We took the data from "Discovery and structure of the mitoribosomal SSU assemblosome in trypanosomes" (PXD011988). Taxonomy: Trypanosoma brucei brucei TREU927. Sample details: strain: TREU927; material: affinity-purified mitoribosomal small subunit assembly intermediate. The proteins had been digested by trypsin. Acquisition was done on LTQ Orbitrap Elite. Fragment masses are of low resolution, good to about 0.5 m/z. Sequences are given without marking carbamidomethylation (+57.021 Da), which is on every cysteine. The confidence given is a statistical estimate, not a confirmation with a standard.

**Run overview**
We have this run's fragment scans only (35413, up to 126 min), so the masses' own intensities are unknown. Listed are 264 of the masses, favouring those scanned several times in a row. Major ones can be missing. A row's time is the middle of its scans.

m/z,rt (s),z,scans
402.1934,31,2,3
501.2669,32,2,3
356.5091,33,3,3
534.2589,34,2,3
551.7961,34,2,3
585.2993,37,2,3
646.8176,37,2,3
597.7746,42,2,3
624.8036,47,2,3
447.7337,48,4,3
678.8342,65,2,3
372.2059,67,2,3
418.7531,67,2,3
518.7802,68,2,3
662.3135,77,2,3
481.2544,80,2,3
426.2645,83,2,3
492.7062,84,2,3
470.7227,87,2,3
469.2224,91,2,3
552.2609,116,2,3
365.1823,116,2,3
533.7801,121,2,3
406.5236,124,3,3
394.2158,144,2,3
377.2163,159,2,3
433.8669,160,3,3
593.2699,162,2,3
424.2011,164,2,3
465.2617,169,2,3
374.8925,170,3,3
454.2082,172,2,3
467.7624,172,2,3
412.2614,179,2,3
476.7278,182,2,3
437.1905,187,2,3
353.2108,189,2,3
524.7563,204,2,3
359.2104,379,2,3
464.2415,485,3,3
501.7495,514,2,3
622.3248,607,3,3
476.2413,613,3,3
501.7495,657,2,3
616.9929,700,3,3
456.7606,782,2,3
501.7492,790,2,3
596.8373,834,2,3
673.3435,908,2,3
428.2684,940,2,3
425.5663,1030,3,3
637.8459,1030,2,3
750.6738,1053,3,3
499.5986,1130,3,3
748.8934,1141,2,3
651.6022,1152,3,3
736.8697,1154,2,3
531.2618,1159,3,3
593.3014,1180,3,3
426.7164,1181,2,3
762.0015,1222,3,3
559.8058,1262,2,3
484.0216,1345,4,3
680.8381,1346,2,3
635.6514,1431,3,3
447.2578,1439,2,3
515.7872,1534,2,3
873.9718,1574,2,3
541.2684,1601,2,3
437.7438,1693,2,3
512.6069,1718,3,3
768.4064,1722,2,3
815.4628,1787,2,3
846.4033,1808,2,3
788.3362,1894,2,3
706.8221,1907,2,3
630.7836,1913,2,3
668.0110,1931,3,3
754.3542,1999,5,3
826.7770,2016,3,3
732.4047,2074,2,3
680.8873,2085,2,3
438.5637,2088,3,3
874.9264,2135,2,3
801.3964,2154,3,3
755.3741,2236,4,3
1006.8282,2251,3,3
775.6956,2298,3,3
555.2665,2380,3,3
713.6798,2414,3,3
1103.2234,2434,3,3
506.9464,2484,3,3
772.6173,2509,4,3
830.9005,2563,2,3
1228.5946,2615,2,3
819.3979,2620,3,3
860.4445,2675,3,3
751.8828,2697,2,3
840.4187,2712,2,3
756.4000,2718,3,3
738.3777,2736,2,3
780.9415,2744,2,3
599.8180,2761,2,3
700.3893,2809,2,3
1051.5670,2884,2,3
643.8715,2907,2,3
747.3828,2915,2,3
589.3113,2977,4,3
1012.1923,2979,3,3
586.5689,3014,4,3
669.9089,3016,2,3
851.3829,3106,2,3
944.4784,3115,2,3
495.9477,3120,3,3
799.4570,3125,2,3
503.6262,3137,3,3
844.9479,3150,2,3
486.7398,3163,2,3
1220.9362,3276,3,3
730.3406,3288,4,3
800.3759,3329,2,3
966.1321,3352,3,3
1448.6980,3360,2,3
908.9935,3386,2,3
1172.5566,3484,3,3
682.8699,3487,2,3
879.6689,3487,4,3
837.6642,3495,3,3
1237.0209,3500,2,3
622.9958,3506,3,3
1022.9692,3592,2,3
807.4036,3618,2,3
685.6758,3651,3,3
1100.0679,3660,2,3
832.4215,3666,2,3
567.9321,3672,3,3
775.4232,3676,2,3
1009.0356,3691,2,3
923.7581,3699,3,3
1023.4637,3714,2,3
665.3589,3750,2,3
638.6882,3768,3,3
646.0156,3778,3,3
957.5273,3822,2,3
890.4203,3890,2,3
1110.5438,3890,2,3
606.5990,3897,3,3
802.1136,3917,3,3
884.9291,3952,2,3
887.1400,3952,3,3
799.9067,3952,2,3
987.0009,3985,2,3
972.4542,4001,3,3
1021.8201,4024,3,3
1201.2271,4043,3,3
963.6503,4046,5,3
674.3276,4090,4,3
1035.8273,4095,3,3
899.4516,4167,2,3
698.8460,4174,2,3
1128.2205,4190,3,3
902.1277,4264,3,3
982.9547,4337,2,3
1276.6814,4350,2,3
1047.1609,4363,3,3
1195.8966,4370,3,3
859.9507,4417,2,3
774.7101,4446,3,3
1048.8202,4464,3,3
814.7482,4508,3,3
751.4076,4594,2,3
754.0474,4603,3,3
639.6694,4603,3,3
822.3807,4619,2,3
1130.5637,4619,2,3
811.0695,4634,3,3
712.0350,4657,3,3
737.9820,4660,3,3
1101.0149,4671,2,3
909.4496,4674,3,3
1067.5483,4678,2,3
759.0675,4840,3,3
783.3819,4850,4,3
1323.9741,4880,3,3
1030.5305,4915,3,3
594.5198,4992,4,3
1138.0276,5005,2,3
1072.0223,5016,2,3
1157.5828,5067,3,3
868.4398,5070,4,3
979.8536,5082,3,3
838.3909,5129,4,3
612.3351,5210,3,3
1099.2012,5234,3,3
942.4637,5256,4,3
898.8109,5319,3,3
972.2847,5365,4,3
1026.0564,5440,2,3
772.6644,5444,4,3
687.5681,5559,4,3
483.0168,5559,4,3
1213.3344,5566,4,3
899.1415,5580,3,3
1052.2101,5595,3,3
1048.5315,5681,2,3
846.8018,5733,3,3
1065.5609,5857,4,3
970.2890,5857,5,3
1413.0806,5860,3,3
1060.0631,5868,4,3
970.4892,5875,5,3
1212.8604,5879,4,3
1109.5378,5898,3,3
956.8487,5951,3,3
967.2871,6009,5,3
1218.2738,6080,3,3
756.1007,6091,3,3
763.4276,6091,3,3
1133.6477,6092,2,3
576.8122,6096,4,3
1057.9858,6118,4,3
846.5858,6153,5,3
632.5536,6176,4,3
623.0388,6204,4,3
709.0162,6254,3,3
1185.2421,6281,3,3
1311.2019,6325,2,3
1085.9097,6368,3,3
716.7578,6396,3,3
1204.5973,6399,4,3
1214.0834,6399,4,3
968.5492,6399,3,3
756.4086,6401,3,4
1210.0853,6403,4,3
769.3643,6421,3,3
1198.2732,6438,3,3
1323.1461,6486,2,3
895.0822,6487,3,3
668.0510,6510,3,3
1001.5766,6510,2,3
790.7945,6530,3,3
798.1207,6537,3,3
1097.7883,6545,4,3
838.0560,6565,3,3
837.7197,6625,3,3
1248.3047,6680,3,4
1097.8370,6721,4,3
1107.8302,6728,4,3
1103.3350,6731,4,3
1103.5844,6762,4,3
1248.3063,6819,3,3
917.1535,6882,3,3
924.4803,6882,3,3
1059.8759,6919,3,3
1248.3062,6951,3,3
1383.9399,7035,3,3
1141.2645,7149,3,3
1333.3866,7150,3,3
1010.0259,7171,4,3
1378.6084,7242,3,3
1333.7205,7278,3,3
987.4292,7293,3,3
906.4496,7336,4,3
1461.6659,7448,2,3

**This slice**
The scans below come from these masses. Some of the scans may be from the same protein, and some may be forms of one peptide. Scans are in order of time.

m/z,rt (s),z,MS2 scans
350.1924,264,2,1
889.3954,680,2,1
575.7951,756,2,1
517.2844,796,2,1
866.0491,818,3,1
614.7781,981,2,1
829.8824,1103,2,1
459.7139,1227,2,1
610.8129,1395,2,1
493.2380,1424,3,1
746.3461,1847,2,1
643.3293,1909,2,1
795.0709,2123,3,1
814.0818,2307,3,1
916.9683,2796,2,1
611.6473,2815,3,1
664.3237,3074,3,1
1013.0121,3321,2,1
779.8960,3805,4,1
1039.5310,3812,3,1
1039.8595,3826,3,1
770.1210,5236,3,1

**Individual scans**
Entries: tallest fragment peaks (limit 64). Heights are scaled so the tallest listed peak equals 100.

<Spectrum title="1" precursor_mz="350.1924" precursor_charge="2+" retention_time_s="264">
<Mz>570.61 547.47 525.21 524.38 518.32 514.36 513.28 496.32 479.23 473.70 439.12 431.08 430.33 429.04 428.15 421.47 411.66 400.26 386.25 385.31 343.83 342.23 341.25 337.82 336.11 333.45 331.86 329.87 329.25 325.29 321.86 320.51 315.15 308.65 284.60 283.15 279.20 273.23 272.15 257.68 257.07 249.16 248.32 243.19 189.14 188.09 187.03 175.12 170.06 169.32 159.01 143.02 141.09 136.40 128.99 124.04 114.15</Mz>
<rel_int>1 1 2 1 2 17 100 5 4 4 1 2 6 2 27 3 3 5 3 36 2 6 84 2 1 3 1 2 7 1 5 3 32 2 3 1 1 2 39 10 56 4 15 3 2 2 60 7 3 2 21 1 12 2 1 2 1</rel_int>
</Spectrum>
Interpreted peaks: -
Likeliest peptide: none found

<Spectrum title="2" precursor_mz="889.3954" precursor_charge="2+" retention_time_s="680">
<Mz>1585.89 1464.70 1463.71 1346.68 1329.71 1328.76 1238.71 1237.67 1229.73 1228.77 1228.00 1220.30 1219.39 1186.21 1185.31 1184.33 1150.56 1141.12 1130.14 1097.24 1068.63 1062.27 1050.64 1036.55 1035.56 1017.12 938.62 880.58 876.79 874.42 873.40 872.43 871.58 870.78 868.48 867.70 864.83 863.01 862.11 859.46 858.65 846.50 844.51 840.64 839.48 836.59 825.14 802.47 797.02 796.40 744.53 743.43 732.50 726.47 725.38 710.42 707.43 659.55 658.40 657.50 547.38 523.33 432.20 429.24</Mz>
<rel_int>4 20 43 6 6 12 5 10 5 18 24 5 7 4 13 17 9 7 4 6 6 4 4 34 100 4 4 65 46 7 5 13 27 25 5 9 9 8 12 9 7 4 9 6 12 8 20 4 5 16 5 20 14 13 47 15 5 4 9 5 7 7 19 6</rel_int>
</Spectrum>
Interpreted peaks:
432.20,y3 +QER
547.38,y4 +D
710.42,y5 +Y
839.48,y6 +E
938.62,y7 +V
1035.56,y8 +P
1150.56,y9 +D
1237.67,y10 +S
1463.71,y12 +PE
732.50,y12^2
796.40,y13^2 +K
825.14,y14^2 +G
743.43,b7
1068.63,b10 +PVE
1346.68,b12 +YD
802.47,b14^2 +QE
523.33,b5-18
725.38,b7-18
1050.64,b10-18
1328.76,b12-18
1585.89,b14-18
880.58,precursor-18^2
726.47,b7-18 isotope
744.53,b7 isotope
840.64,y6 isotope
1036.55,y8 isotope
1238.71,y10 isotope
1464.70,y12 isotope
Likeliest peptide: EGKPESDPVEYDQER [0.99]
Protein: NADH dehydrogenase [ubiquinone] 1 alpha subcomplex assembly factor 3 (Tb11.01.1500, Q383V4)

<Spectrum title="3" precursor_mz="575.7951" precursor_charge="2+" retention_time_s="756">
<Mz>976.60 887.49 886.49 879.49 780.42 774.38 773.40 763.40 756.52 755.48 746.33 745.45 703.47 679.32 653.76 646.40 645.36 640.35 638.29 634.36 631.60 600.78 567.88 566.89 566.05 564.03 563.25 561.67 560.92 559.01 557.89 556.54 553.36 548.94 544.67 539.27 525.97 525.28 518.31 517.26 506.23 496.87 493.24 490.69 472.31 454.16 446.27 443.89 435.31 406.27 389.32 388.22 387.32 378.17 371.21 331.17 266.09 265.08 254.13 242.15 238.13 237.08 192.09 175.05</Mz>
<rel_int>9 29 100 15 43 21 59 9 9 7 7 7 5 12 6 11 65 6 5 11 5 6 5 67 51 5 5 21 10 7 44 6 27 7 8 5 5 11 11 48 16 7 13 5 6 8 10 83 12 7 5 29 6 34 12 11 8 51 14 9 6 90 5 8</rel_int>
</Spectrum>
Interpreted peaks:
175.05,y1 +R
331.17,y3 +GV
388.22,y4 +G
517.26,y5 +E
645.36,y6 +Q
773.40,y7 +Q
387.32,y7^2
886.49,y8 +L
443.89,y8^2
525.28,y9^2 +Y
265.08,b2 +TY
378.17,b3 +L
506.23,b4 +Q
634.36,b5 +Q
763.40,b6 +E
976.60,b9 +GGV
371.21,y4-17
755.48,y7-18
745.45,b6-18
237.08,a2
566.89,precursor-18^2
389.32,y4 isotope
518.31,y5 isotope
646.40,y6 isotope
774.38,y7 isotope
887.49,y8 isotope
Likeliest peptide: TYLQQEGGVR [0.99]
Protein: NADH dehydrogenase [ubiquinone] 1 alpha subcomplex assembly factor 3 (Tb11.01.1500, Q383V4)

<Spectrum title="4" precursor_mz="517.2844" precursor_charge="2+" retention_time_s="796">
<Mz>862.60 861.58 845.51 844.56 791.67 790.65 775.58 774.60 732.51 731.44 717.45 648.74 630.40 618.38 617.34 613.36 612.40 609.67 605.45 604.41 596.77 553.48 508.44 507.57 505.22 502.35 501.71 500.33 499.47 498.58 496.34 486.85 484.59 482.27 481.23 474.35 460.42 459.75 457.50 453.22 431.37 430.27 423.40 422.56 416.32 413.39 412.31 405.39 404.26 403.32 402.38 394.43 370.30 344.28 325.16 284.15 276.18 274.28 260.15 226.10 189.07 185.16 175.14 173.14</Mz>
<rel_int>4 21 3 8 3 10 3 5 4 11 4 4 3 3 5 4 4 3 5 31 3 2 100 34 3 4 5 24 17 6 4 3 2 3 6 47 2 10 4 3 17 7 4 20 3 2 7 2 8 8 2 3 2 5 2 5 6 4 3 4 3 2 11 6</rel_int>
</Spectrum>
Interpreted peaks:
175.14,y1 +R
276.18,y2 +T
404.26,y3 +Q
604.41,y5 +SL
717.45,y6 +L
861.58,y8 +SG
431.37,y8^2
173.14,b2 +TA
260.15,b3 +S
430.27,b5 +GL
630.40,b7 +SL
500.33,y4-17
844.56,y8-17
422.56,y8-18^2
412.31,b5-18
612.40,b7-18
508.44,precursor-18^2
405.39,y3 isotope
413.39,b5-18 isotope
605.45,y5 isotope
845.51,y8-17 isotope
862.60,y8 isotope
Likeliest peptide: TASGLSLQTR [0.99]
Protein: NADH dehydrogenase [ubiquinone] 1 alpha subcomplex assembly factor 3 (Tb11.01.1500, Q383V4)

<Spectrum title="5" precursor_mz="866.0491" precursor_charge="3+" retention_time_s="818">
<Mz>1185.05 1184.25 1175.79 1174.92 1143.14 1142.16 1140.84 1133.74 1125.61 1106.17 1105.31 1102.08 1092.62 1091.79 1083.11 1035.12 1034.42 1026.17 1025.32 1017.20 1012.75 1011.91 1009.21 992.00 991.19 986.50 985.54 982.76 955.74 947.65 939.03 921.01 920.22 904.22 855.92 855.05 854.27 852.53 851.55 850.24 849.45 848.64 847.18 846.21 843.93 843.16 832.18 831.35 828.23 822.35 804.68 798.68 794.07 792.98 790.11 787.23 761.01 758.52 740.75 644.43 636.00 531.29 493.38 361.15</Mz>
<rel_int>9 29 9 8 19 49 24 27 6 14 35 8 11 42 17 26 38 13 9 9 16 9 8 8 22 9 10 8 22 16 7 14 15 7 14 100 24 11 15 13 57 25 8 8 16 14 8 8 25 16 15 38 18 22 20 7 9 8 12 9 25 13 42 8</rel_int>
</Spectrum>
Interpreted peaks: -
Likeliest peptide: unidentified

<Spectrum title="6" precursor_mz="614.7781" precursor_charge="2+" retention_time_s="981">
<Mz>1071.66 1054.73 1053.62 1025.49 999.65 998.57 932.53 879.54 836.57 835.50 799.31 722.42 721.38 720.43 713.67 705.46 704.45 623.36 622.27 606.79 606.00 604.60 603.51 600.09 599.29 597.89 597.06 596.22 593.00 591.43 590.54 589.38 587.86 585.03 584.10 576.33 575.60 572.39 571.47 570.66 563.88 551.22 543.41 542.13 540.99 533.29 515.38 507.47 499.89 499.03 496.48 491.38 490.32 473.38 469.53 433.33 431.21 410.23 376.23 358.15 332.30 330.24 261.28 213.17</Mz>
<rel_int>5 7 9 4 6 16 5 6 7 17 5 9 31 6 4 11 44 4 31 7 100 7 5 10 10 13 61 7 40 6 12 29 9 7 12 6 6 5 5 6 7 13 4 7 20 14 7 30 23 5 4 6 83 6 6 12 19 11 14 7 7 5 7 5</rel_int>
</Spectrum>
Interpreted peaks:
261.28,y2 +NK
332.30,y3 +A
433.33,y4 +T
490.32,y5 +G
589.38,y6 +V
704.45,y7 +D
835.50,y8 +M
998.57,y9 +Y
499.89,y9^2
473.38,y5-17
213.17,b2-18
376.23,b3-18
622.27,b5-18
721.38,b6-18
879.54,b8-18
606.00,precursor-18^2
491.38,y5 isotope
590.54,y6 isotope
623.36,b5-18 isotope
705.46,y7 isotope
722.42,b6-18 isotope
836.57,y8 isotope
999.65,y9 isotope
Likeliest peptide: ETYMDVGTANK [0.99]
Protein: NADH dehydrogenase [ubiquinone] 1 alpha subcomplex assembly factor 3 (Tb11.01.1500, Q383V4)

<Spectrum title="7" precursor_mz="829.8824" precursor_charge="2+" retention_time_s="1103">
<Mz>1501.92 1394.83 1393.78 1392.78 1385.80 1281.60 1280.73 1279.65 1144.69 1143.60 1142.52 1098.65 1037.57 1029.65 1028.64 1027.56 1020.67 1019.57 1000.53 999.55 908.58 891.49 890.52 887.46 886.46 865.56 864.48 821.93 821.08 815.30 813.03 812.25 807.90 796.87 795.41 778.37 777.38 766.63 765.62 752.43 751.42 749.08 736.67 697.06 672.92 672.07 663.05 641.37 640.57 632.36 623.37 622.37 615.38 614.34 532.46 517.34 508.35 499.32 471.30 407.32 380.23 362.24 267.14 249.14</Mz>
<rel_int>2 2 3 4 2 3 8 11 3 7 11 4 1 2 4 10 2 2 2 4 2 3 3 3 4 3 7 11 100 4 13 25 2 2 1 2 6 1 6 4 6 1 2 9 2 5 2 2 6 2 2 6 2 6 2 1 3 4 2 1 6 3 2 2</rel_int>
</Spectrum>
Interpreted peaks:
407.32,y3 +TMR
508.35,y4 +T
622.37,y5 +N
751.42,y6 +E
864.48,y7 +I
1027.56,y8 +Y
1142.52,y9 +D
1279.65,y10 +H
640.57,y10^2
1392.78,y11 +L
697.06,y11^2
765.62,y12^2 +H
267.14,b2 +EH
380.23,b3 +L
517.34,b4 +H
632.36,b5 +D
795.41,b6 +Y
908.58,b7 +I
1037.57,b8 +E
249.14,b2-18
362.24,b3-18
499.32,b4-18
614.34,b5-18
777.38,b6-18
890.52,b7-18
1019.57,b8-18
821.08,precursor-18^2
615.38,b5-18 isotope
623.37,y5 isotope
752.43,y6 isotope
778.37,b6-18 isotope
865.56,y7 isotope
1020.67,b8-18 isotope
1028.64,y8 isotope
1143.60,y9 isotope
1280.73,y10 isotope
1393.78,y11 isotope
Likeliest peptide: EHLHDYIENTTMR [0.99]
Protein: NADH dehydrogenase [ubiquinone] 1 alpha subcomplex assembly factor 3 (Tb11.01.1500, Q383V4)

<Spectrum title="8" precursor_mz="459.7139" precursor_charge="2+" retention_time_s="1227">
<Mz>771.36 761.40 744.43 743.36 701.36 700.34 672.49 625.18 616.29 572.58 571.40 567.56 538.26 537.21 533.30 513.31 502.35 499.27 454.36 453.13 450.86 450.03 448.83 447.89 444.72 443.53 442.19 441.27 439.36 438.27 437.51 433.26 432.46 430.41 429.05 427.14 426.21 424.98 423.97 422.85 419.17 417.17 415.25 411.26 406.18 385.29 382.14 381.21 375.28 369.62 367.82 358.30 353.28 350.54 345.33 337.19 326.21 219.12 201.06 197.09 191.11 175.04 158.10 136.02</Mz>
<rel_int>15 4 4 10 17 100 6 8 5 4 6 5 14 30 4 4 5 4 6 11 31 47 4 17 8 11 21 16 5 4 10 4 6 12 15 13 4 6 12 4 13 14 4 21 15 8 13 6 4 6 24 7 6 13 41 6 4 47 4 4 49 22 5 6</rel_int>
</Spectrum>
Interpreted peaks:
406.18,y3 +VCK
537.21,y4 +M
700.34,y5 +Y
771.36,y6 +A
219.12,b2 +FA
382.14,b3 +Y
513.31,b4 +M
201.06,b2-18
191.11,a2
136.02,imm(Y)
538.26,y4 isotope
701.36,y5 isotope
Likeliest peptide: FAYMVCK [0.90]
Protein: 40S ribosomal protein S18, putative (Tb10.70.1730, Q38B69)

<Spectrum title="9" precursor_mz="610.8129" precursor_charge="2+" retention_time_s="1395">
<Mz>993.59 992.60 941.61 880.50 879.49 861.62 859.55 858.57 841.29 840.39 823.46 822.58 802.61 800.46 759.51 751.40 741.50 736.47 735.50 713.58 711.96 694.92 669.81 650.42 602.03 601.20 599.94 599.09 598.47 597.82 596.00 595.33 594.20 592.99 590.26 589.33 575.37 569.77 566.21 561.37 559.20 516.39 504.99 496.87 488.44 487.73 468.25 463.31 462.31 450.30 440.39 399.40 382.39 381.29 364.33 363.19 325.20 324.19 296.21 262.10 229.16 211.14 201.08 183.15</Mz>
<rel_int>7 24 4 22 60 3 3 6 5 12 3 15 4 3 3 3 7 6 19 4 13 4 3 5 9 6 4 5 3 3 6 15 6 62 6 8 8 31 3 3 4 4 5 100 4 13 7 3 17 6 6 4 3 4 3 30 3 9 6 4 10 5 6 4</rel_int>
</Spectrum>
Interpreted peaks:
262.10,y2 +DK
363.19,y3 +T
462.31,y4 +V
575.37,y5 +I
735.50,y6 +C
822.58,y7 +S
879.49,y8 +G
992.60,y9 +I
496.87,y9^2
229.16,b2 +EV
399.40,b4 +IG
759.51,b7 +SCI
858.57,b8 +V
211.14,b2-18
324.19,b3-18
381.29,b4-18
468.25,b5-18
741.50,b7-18
840.39,b8-18
941.61,b9-18
201.08,a2
602.03,precursor-18^2
364.33,y3 isotope
463.31,y4 isotope
736.47,y6 isotope
823.46,y7 isotope
841.29,b8-18 isotope
859.55,b8 isotope
880.50,y8 isotope
993.59,y9 isotope
Likeliest peptide: EVIGSCIVTDK [0.99]
Protein: NADH dehydrogenase [ubiquinone] 1 alpha subcomplex assembly factor 3 (Tb11.01.1500, Q383V4)

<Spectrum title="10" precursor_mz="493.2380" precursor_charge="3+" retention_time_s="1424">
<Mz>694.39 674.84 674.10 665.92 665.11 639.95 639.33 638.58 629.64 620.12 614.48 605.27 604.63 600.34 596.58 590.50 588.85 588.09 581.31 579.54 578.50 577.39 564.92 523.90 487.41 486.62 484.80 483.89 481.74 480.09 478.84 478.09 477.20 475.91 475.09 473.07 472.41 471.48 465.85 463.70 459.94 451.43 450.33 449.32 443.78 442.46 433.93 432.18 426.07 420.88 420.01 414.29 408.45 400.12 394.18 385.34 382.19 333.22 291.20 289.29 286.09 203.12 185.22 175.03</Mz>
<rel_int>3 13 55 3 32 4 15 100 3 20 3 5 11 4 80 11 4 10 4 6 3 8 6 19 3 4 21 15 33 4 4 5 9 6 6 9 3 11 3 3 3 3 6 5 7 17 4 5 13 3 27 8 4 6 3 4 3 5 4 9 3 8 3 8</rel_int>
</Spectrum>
Interpreted peaks:
333.22,y3 +SAR
577.39,y5 +PF
289.29,y5^2
523.90,y9^2
588.09,y10^2 +Q
638.58,y11^2 +T
426.07,y11^3
674.10,y12^2 +A
203.12,b2 +MA
432.18,b4 +TQ
442.46,b8-18^2
578.50,y5 isotope
Likeliest peptide: MATQFHANPFSAR [0.99]
Protein: NADH dehydrogenase [ubiquinone] 1 alpha subcomplex assembly factor 3 (Tb11.01.1500, Q383V4)

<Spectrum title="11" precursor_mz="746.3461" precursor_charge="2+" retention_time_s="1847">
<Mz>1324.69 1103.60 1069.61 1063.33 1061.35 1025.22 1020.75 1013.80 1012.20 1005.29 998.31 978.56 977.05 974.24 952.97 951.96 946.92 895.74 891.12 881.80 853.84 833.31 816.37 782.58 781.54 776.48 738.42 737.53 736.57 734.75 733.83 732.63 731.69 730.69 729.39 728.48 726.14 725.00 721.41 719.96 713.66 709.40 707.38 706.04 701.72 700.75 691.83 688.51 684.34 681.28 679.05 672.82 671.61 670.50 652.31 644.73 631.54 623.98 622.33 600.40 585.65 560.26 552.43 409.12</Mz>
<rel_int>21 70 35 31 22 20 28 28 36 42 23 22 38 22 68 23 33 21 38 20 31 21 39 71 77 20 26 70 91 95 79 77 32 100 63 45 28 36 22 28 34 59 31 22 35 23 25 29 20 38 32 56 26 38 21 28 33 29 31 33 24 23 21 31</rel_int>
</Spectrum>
Interpreted peaks: -
Likeliest peptide: none found

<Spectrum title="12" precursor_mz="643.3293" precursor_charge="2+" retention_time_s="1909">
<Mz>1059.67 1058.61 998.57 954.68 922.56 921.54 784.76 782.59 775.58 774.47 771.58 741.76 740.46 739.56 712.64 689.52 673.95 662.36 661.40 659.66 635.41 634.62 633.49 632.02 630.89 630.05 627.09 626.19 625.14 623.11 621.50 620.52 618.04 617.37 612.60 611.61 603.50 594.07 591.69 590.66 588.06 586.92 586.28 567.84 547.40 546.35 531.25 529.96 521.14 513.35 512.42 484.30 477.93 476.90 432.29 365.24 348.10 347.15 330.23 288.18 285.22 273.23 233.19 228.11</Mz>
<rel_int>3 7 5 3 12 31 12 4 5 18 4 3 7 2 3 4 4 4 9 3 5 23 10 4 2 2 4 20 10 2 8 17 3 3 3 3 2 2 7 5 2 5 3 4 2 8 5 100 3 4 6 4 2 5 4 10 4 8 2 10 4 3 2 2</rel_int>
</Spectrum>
Interpreted peaks:
288.18,y2 +LR
546.35,y4 +EE
661.40,y5 +D
774.47,y6 +I
921.54,y7 +F
1058.61,y8 +H
529.96,y8^2
228.11,b2 +NL
365.24,b3 +H
512.42,b4 +F
740.46,b6 +ID
998.57,b8 +EE
347.15,b3-18
484.30,a4
634.62,precursor-18^2
547.40,y4 isotope
662.36,y5 isotope
775.58,y6 isotope
922.56,y7 isotope
1059.67,y8 isotope
Likeliest peptide: NLHFIDEELR [0.99]
Protein: NADH dehydrogenase [ubiquinone] 1 alpha subcomplex assembly factor 3 (Tb11.01.1500, Q383V4)

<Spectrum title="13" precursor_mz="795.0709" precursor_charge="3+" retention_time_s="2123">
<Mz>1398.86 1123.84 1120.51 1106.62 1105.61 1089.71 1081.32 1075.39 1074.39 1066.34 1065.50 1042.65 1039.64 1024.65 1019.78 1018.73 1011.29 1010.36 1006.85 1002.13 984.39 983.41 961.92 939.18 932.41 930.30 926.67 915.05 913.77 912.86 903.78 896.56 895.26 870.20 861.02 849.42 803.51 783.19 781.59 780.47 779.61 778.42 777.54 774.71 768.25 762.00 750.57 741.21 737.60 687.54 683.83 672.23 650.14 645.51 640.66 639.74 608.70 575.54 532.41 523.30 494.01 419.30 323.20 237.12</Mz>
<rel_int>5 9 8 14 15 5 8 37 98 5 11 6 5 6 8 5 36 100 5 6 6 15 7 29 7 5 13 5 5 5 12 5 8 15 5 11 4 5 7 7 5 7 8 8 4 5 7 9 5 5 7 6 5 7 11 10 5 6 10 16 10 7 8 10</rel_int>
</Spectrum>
Interpreted peaks:
419.30,y3 +LMR
532.41,y4 +I
645.51,y5 +L
774.71,y6 +E
903.78,y7 +E
1018.73,y8 +D
1105.61,y9 +S
1010.36,y17^2
1074.39,y18^2 +K
1123.84,y19^2 +V
237.12,b2 +HV
687.54,b6
494.01,b9^2 +PSD
575.54,b10^2 +Y
639.74,b11^2 +E
741.21,b13^2 +SD
870.20,b15^2 +EE
926.67,b16^2 +L
983.41,b17^2 +I
1039.64,b18^2 +L
1065.50,y18-18^2 or y18-17^2
Likeliest peptide: HVKPPKPSDYESDEELILMR [0.99]
Protein: NADH dehydrogenase [ubiquinone] 1 alpha subcomplex assembly factor 3 (Tb11.01.1500, Q383V4)

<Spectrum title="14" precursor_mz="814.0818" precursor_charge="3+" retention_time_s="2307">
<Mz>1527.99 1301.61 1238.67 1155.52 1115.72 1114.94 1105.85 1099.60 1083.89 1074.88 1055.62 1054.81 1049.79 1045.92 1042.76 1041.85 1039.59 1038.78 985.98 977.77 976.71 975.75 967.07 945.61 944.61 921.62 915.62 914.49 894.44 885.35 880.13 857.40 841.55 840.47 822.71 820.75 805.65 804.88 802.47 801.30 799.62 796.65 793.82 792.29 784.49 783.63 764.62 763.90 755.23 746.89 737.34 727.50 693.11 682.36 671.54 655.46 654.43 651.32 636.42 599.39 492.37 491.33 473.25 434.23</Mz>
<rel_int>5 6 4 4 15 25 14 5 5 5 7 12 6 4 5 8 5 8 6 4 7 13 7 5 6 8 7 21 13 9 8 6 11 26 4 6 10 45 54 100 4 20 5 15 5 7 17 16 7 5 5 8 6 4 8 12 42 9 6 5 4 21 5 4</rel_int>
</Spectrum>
Interpreted peaks:
434.23,y4
491.33,y5 +G
654.43,y6 +Y
914.49,y8 +LF
1099.60,y10 +GQ
1301.61,y12 +SD
651.32,y12^2
857.40,y16^2
921.62,y17^2 +K
1114.94,y20^2 +EEQ
599.39,b5
727.50,b6 +K
840.47,b7 +L
1038.78,b9 +PT
671.54,b12^2 +TSD
763.90,b14^2 +GQ
894.44,b16^2 +LF
975.75,b17^2 +Y
1054.81,b19^2 +GT
473.25,y5-18
636.42,y6-18
1105.85,y20-18^2
792.29,y15-18^2 or y15-17^2
801.30,y7 or y15^2
885.35,b16-18^2 or b16-17^2
492.37,y5 isotope
655.46,y6 isotope
841.55,b7 isotope
915.62,y8 isotope
1039.59,b9 isotope
Likeliest peptide: LVEEQKLPTTSDGQLFYGTGTR [0.99]
Protein: NADH dehydrogenase [ubiquinone] 1 alpha subcomplex assembly factor 3 (Tb11.01.1500, Q383V4)

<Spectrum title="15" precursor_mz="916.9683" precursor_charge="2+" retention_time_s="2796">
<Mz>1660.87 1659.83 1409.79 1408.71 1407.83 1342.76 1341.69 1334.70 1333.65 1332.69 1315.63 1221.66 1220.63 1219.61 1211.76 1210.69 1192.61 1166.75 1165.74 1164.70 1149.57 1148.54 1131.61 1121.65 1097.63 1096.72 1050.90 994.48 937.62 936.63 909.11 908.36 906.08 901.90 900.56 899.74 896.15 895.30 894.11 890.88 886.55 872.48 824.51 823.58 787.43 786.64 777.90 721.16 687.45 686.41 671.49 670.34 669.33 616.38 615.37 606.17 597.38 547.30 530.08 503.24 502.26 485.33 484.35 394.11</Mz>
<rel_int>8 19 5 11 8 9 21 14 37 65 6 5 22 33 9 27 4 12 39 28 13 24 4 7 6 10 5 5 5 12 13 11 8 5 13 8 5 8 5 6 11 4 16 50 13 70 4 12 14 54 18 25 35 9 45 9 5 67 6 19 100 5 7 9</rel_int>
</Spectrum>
Interpreted peaks:
669.33,y5
1407.83,y12
1164.70,b11
895.30,y7-18
994.48,y8-18
1659.83,y14-17
896.15,y7-18 isotope
1660.87,y14-17 isotope
Likeliest peptide: VGIRPGQLVEDYMAER [0.60]; else something unlisted [0.40]
Protein: NADH dehydrogenase [ubiquinone] 1 alpha subcomplex assembly factor 3 (Tb11.01.1500, Q383V4), if the peptide is right

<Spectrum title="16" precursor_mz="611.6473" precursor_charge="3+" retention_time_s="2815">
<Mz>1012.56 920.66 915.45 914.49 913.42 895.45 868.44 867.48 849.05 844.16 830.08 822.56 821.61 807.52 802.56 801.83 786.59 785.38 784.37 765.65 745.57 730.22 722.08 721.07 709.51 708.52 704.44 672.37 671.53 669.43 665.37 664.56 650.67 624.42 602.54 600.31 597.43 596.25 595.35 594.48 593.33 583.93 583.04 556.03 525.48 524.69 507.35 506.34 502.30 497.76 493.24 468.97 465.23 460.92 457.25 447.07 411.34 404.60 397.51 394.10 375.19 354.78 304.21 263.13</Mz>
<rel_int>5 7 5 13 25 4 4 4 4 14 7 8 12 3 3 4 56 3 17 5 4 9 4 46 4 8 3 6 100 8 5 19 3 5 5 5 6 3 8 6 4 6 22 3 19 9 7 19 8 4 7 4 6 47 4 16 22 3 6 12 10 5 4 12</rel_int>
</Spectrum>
Interpreted peaks:
304.21,y2 +ER
375.19,y3 +A
506.34,y4 +M
669.43,y5 +Y
784.37,y6 +D
913.42,y7 +E
457.25,y7^2
1012.56,y8 +V
704.44,y12^2
867.48,y15^2 +GIR
708.52,b7
354.78,b7^2
821.61,b8 +L
411.34,b8^2
920.66,b9 +V
460.92,b9^2
525.48,b10^2 +E
583.04,b11^2 +D
664.56,b12^2 +Y
730.22,b13^2 +M
765.65,b14^2 +A
895.45,y7-18
721.07,b13-18^2
507.35,y4 isotope
709.51,b7 isotope
785.38,y6 isotope
822.56,b8 isotope
914.49,y7 isotope
Likeliest peptide: VGIRPGQLVEDYMAER [0.99]
Protein: NADH dehydrogenase [ubiquinone] 1 alpha subcomplex assembly factor 3 (Tb11.01.1500, Q383V4)

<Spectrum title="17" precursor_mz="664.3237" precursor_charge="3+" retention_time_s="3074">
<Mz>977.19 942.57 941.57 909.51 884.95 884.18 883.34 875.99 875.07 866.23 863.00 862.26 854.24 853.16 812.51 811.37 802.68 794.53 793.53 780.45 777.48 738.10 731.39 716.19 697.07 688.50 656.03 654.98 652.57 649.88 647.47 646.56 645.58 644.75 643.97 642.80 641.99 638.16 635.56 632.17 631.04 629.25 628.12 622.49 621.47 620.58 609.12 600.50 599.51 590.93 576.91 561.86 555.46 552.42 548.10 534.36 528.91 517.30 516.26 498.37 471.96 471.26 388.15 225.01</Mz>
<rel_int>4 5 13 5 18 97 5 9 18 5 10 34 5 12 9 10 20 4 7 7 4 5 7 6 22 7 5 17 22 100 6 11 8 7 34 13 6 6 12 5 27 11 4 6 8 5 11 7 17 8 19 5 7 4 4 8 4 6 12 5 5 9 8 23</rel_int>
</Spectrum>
Interpreted peaks: -
Likeliest peptide: no confident match

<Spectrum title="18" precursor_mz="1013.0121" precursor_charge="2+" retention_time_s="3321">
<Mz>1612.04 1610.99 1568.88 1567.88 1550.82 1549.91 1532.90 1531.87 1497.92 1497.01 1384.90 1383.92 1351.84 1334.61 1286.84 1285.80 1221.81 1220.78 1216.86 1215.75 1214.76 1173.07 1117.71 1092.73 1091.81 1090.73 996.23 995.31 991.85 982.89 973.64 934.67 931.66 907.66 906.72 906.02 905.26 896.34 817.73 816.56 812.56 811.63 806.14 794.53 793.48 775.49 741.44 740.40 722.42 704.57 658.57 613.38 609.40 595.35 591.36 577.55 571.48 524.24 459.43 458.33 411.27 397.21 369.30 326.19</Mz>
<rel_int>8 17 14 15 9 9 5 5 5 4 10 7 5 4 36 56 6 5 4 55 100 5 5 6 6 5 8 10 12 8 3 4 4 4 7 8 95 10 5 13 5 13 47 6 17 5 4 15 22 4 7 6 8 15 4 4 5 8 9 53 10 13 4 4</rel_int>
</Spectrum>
Interpreted peaks:
458.33,y4
571.48,y5 +I
658.57,y6 +S
816.56,y8 +SA
931.66,y9 +D
1117.71,y10 +W
1214.76,y11 +P
1285.80,y12 +A
1610.99,y15 +PDI
806.14,y15^2
905.26,y17^2 +PT
740.40,b7
811.63,b8 +A
1567.88,b15
1497.01,y14-17
896.34,y17-18^2
397.21,b4-18
609.40,b6-18
722.42,b7-18
793.48,b8-18
1549.91,b15-18
459.43,y4 isotope
741.44,b7 isotope
794.53,b8-18 isotope
812.56,b8 isotope
817.73,y8 isotope
1215.75,y11 isotope
1286.84,y12 isotope
1550.82,b15-18 isotope
1568.88,b15 isotope
1612.04,y15 isotope
Likeliest peptide: ESPTPDIAPWDSASIPITK [0.99]
Protein: NADH dehydrogenase [ubiquinone] 1 alpha subcomplex assembly factor 3 (Tb11.01.1500, Q383V4)

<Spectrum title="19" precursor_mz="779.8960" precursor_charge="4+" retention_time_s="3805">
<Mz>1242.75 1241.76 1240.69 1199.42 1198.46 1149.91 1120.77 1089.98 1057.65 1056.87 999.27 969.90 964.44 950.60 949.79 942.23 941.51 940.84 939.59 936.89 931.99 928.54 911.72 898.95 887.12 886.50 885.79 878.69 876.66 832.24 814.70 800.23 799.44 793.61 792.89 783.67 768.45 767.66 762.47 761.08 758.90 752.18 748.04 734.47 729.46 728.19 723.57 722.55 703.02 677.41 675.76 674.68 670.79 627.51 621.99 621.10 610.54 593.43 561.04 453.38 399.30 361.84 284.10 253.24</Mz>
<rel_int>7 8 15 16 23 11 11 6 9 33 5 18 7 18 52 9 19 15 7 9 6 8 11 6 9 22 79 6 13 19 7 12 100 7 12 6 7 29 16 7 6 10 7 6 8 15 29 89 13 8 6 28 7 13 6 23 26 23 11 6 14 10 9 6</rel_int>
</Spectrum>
Interpreted peaks:
593.43,y4
1240.69,y9
621.10,y9^2
677.41,y10^2 +L
728.19,y11^2 +T
885.79,y13^2 +WE
949.79,y14^2 +Q
999.27,y15^2 +V
1056.87,y16^2 +D
1149.91,y18^2 +GE
1198.46,y19^2 +P
799.44,y19^3
722.55,b6
361.84,b6^2
876.66,b8 +PG
1120.77,b10 +ED
561.04,b10^2
610.54,b11^2 +V
674.68,b12^2 +Q
767.66,b13^2 +W
832.24,b14^2 +E
783.67,y12-18^2
253.24,b2-17
723.57,b6 isotope
1241.76,y9 isotope
Likeliest peptide: LRPLIEPGEDVQWETLPSYYHWYPK [0.99]
Protein: NADH dehydrogenase [ubiquinone] 1 alpha subcomplex assembly factor 3 (Tb11.01.1500, Q383V4)

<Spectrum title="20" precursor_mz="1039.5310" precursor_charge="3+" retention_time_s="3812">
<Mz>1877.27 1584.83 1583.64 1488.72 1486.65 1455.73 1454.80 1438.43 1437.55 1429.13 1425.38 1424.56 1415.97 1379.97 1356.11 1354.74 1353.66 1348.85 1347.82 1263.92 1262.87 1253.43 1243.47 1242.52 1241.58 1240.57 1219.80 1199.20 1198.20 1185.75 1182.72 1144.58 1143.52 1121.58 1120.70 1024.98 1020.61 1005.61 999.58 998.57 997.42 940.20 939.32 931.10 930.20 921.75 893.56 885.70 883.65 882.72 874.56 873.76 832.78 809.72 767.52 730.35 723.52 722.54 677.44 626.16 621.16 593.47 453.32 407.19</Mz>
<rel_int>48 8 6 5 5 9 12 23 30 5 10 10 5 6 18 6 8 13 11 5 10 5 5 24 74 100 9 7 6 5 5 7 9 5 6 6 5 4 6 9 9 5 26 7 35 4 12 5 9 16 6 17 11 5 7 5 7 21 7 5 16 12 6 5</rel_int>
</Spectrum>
Same neutral mass as scan 19, in a different charge state and at about the same time. Shared peaks include scan 19's b6, b10, b13^2, y9, y9^2, y10^2, y13^2 and y19^2.
Interpreted peaks:
407.19,y3 +YPK
730.35,y5 +HW
893.56,y6 +Y
1143.52,y8 +SY
1240.57,y9 +P
621.16,y9^2
1353.66,y10 +L
677.44,y10^2
1454.80,y11 +T
885.70,y13^2 +WE
1198.20,y19^2
1424.56,y23^2
722.54,b6
1005.61,b9 +PGE
1120.70,b10 +D
1219.80,b11 +V
1347.82,b12 +Q
767.52,b13^2 +W
882.72,b15^2 +ET
939.32,b16^2 +L
1356.11,b22^2
1437.55,b23^2 +Y
873.76,b15-18^2
930.20,b16-18^2
593.47,b5 or y4
1262.87,b21^2 or y20^2
723.52,b6 isotope
1121.58,b10 isotope
1144.58,y8 isotope
1241.58,y9 isotope
1354.74,y10 isotope
1455.73,y11 isotope
Likeliest peptide: LRPLIEPGEDVQWETLPSYYHWYPK [0.90]
Protein: NADH dehydrogenase [ubiquinone] 1 alpha subcomplex assembly factor 3 (Tb11.01.1500, Q383V4)

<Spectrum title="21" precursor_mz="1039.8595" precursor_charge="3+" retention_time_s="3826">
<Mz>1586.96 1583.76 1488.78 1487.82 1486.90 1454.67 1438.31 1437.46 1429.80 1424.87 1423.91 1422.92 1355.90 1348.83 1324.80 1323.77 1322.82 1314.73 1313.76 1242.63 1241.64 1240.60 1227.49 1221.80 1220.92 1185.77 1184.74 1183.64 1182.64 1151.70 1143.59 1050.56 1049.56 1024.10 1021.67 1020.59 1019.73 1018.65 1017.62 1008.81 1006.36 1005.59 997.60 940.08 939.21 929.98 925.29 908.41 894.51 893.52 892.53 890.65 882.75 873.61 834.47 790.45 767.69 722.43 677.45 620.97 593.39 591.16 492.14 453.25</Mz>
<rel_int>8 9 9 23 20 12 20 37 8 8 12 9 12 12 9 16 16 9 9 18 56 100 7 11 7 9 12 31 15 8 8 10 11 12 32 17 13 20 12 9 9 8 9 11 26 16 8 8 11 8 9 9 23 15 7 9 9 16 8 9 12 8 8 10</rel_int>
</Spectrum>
Interpreted peaks:
1143.59,y8
1240.60,y9 +P
620.97,y9^2
677.45,y10^2 +L
1454.67,y11 +T
1583.76,y12 +E
722.43,b6
1005.59,b9 +PGE
767.69,b13^2
882.75,b15^2 +ET
939.21,b16^2 +L
1355.90,b22^2
1437.46,b23^2 +Y
873.61,b15-18^2
929.98,b16-18^2
593.39,b5 or y4
1241.64,y9 isotope
Likeliest peptide: LRPLIEPGEDVQWETLPSYYHWYPK isolated at M+1 [0.98]
Protein: NADH dehydrogenase [ubiquinone] 1 alpha subcomplex assembly factor 3 (Tb11.01.1500, Q383V4)

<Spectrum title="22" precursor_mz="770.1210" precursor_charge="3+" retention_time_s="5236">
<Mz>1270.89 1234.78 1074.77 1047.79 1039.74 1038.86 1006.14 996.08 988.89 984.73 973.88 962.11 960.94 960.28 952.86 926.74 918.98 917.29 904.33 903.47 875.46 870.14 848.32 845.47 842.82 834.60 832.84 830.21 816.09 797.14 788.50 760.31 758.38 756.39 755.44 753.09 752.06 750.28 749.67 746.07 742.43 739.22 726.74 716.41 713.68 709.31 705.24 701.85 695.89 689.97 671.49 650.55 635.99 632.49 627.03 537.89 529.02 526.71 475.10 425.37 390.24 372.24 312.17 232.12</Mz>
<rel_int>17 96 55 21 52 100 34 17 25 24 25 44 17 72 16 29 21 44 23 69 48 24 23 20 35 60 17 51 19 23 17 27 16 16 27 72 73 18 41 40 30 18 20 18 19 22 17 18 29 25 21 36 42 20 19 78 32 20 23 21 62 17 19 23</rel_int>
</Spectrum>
Interpreted peaks:
232.12,y2 +GR
390.24,y4 +GT
650.55,y6 +FL
1074.77,y10
537.89,y10^2
1270.89,y12 +PV
635.99,y12^2
842.82,y15^2 +HLY
1047.79,y19^2
875.46,b8
1234.78,b11 +YPV
830.21,b15^2
903.47,b16^2 +F
960.28,b17^2 +L
988.89,b18^2 +G
372.24,y4-18
632.49,y6-18
Likeliest peptide: TLALLLHLYPVPDVIFLGTGR [0.99]
Protein: NADH dehydrogenase [ubiquinone] 1 alpha subcomplex assembly factor 3 (Tb11.01.1500, Q383V4)

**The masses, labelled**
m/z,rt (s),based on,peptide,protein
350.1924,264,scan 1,unknown,-
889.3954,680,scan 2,EGKPESDPVEYDQER,NADH dehydrogenase [ubiquinone] 1 alpha subcomplex assembly factor 3 (Q383V4)
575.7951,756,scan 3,TYLQQEGGVR,NADH dehydrogenase [ubiquinone] 1 alpha subcomplex assembly factor 3 (Q383V4)
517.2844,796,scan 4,TASGLSLQTR,NADH dehydrogenase [ubiquinone] 1 alpha subcomplex assembly factor 3 (Q383V4)
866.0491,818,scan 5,unknown,-
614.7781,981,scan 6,ETYMDVGTANK,NADH dehydrogenase [ubiquinone] 1 alpha subcomplex assembly factor 3 (Q383V4)
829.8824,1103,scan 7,EHLHDYIENTTMR,NADH dehydrogenase [ubiquinone] 1 alpha subcomplex assembly factor 3 (Q383V4)
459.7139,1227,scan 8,FAYMVCK,"40S ribosomal protein S18, putative (Q38B69)"
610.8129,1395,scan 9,EVIGSCIVTDK,NADH dehydrogenase [ubiquinone] 1 alpha subcomplex assembly factor 3 (Q383V4)
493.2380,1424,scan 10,MATQFHANPFSAR,NADH dehydrogenase [ubiquinone] 1 alpha subcomplex assembly factor 3 (Q383V4)
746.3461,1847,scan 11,unknown,-
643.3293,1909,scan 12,NLHFIDEELR,NADH dehydrogenase [ubiquinone] 1 alpha subcomplex assembly factor 3 (Q383V4)
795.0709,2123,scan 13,HVKPPKPSDYESDEELILMR,NADH dehydrogenase [ubiquinone] 1 alpha subcomplex assembly factor 3 (Q383V4)
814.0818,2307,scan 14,LVEEQKLPTTSDGQLFYGTGTR,NADH dehydrogenase [ubiquinone] 1 alpha subcomplex assembly factor 3 (Q383V4)
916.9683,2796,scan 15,VGIRPGQLVEDYMAER (uncertain),"NADH dehydrogenase [ubiquinone] 1 alpha subcomplex assembly factor 3 (Q383V4), if the peptide is right"
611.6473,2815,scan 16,VGIRPGQLVEDYMAER,NADH dehydrogenase [ubiquinone] 1 alpha subcomplex assembly factor 3 (Q383V4)
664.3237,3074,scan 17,unknown,-
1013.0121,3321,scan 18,ESPTPDIAPWDSASIPITK,NADH dehydrogenase [ubiquinone] 1 alpha subcomplex assembly factor 3 (Q383V4)
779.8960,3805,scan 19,LRPLIEPGEDVQWETLPSYYHWYPK,NADH dehydrogenase [ubiquinone] 1 alpha subcomplex assembly factor 3 (Q383V4)
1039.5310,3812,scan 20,LRPLIEPGEDVQWETLPSYYHWYPK,NADH dehydrogenase [ubiquinone] 1 alpha subcomplex assembly factor 3 (Q383V4)
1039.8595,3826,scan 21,LRPLIEPGEDVQWETLPSYYHWYPK isolated at M+1,NADH dehydrogenase [ubiquinone] 1 alpha subcomplex assembly factor 3 (Q383V4)
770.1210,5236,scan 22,TLALLLHLYPVPDVIFLGTGR,NADH dehydrogenase [ubiquinone] 1 alpha subcomplex assembly factor 3 (Q383V4)

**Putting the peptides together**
- Scans 2, 3, 4, 6, 7, 9, 10, 12, 13, 14, 16, 18, 19, 20, 21 and 22: 14 peptides of NADH dehydrogenase [ubiquinone] 1 alpha subcomplex assembly factor 3 (Tb11.01.1500, Q383V4). These scans cover residues 54-79, 94-146, 217-226, 238-250, 276-286, 303-333, 451-488, 516-534 and 574-588 of its 629 residues. Scan 15 may belong here too.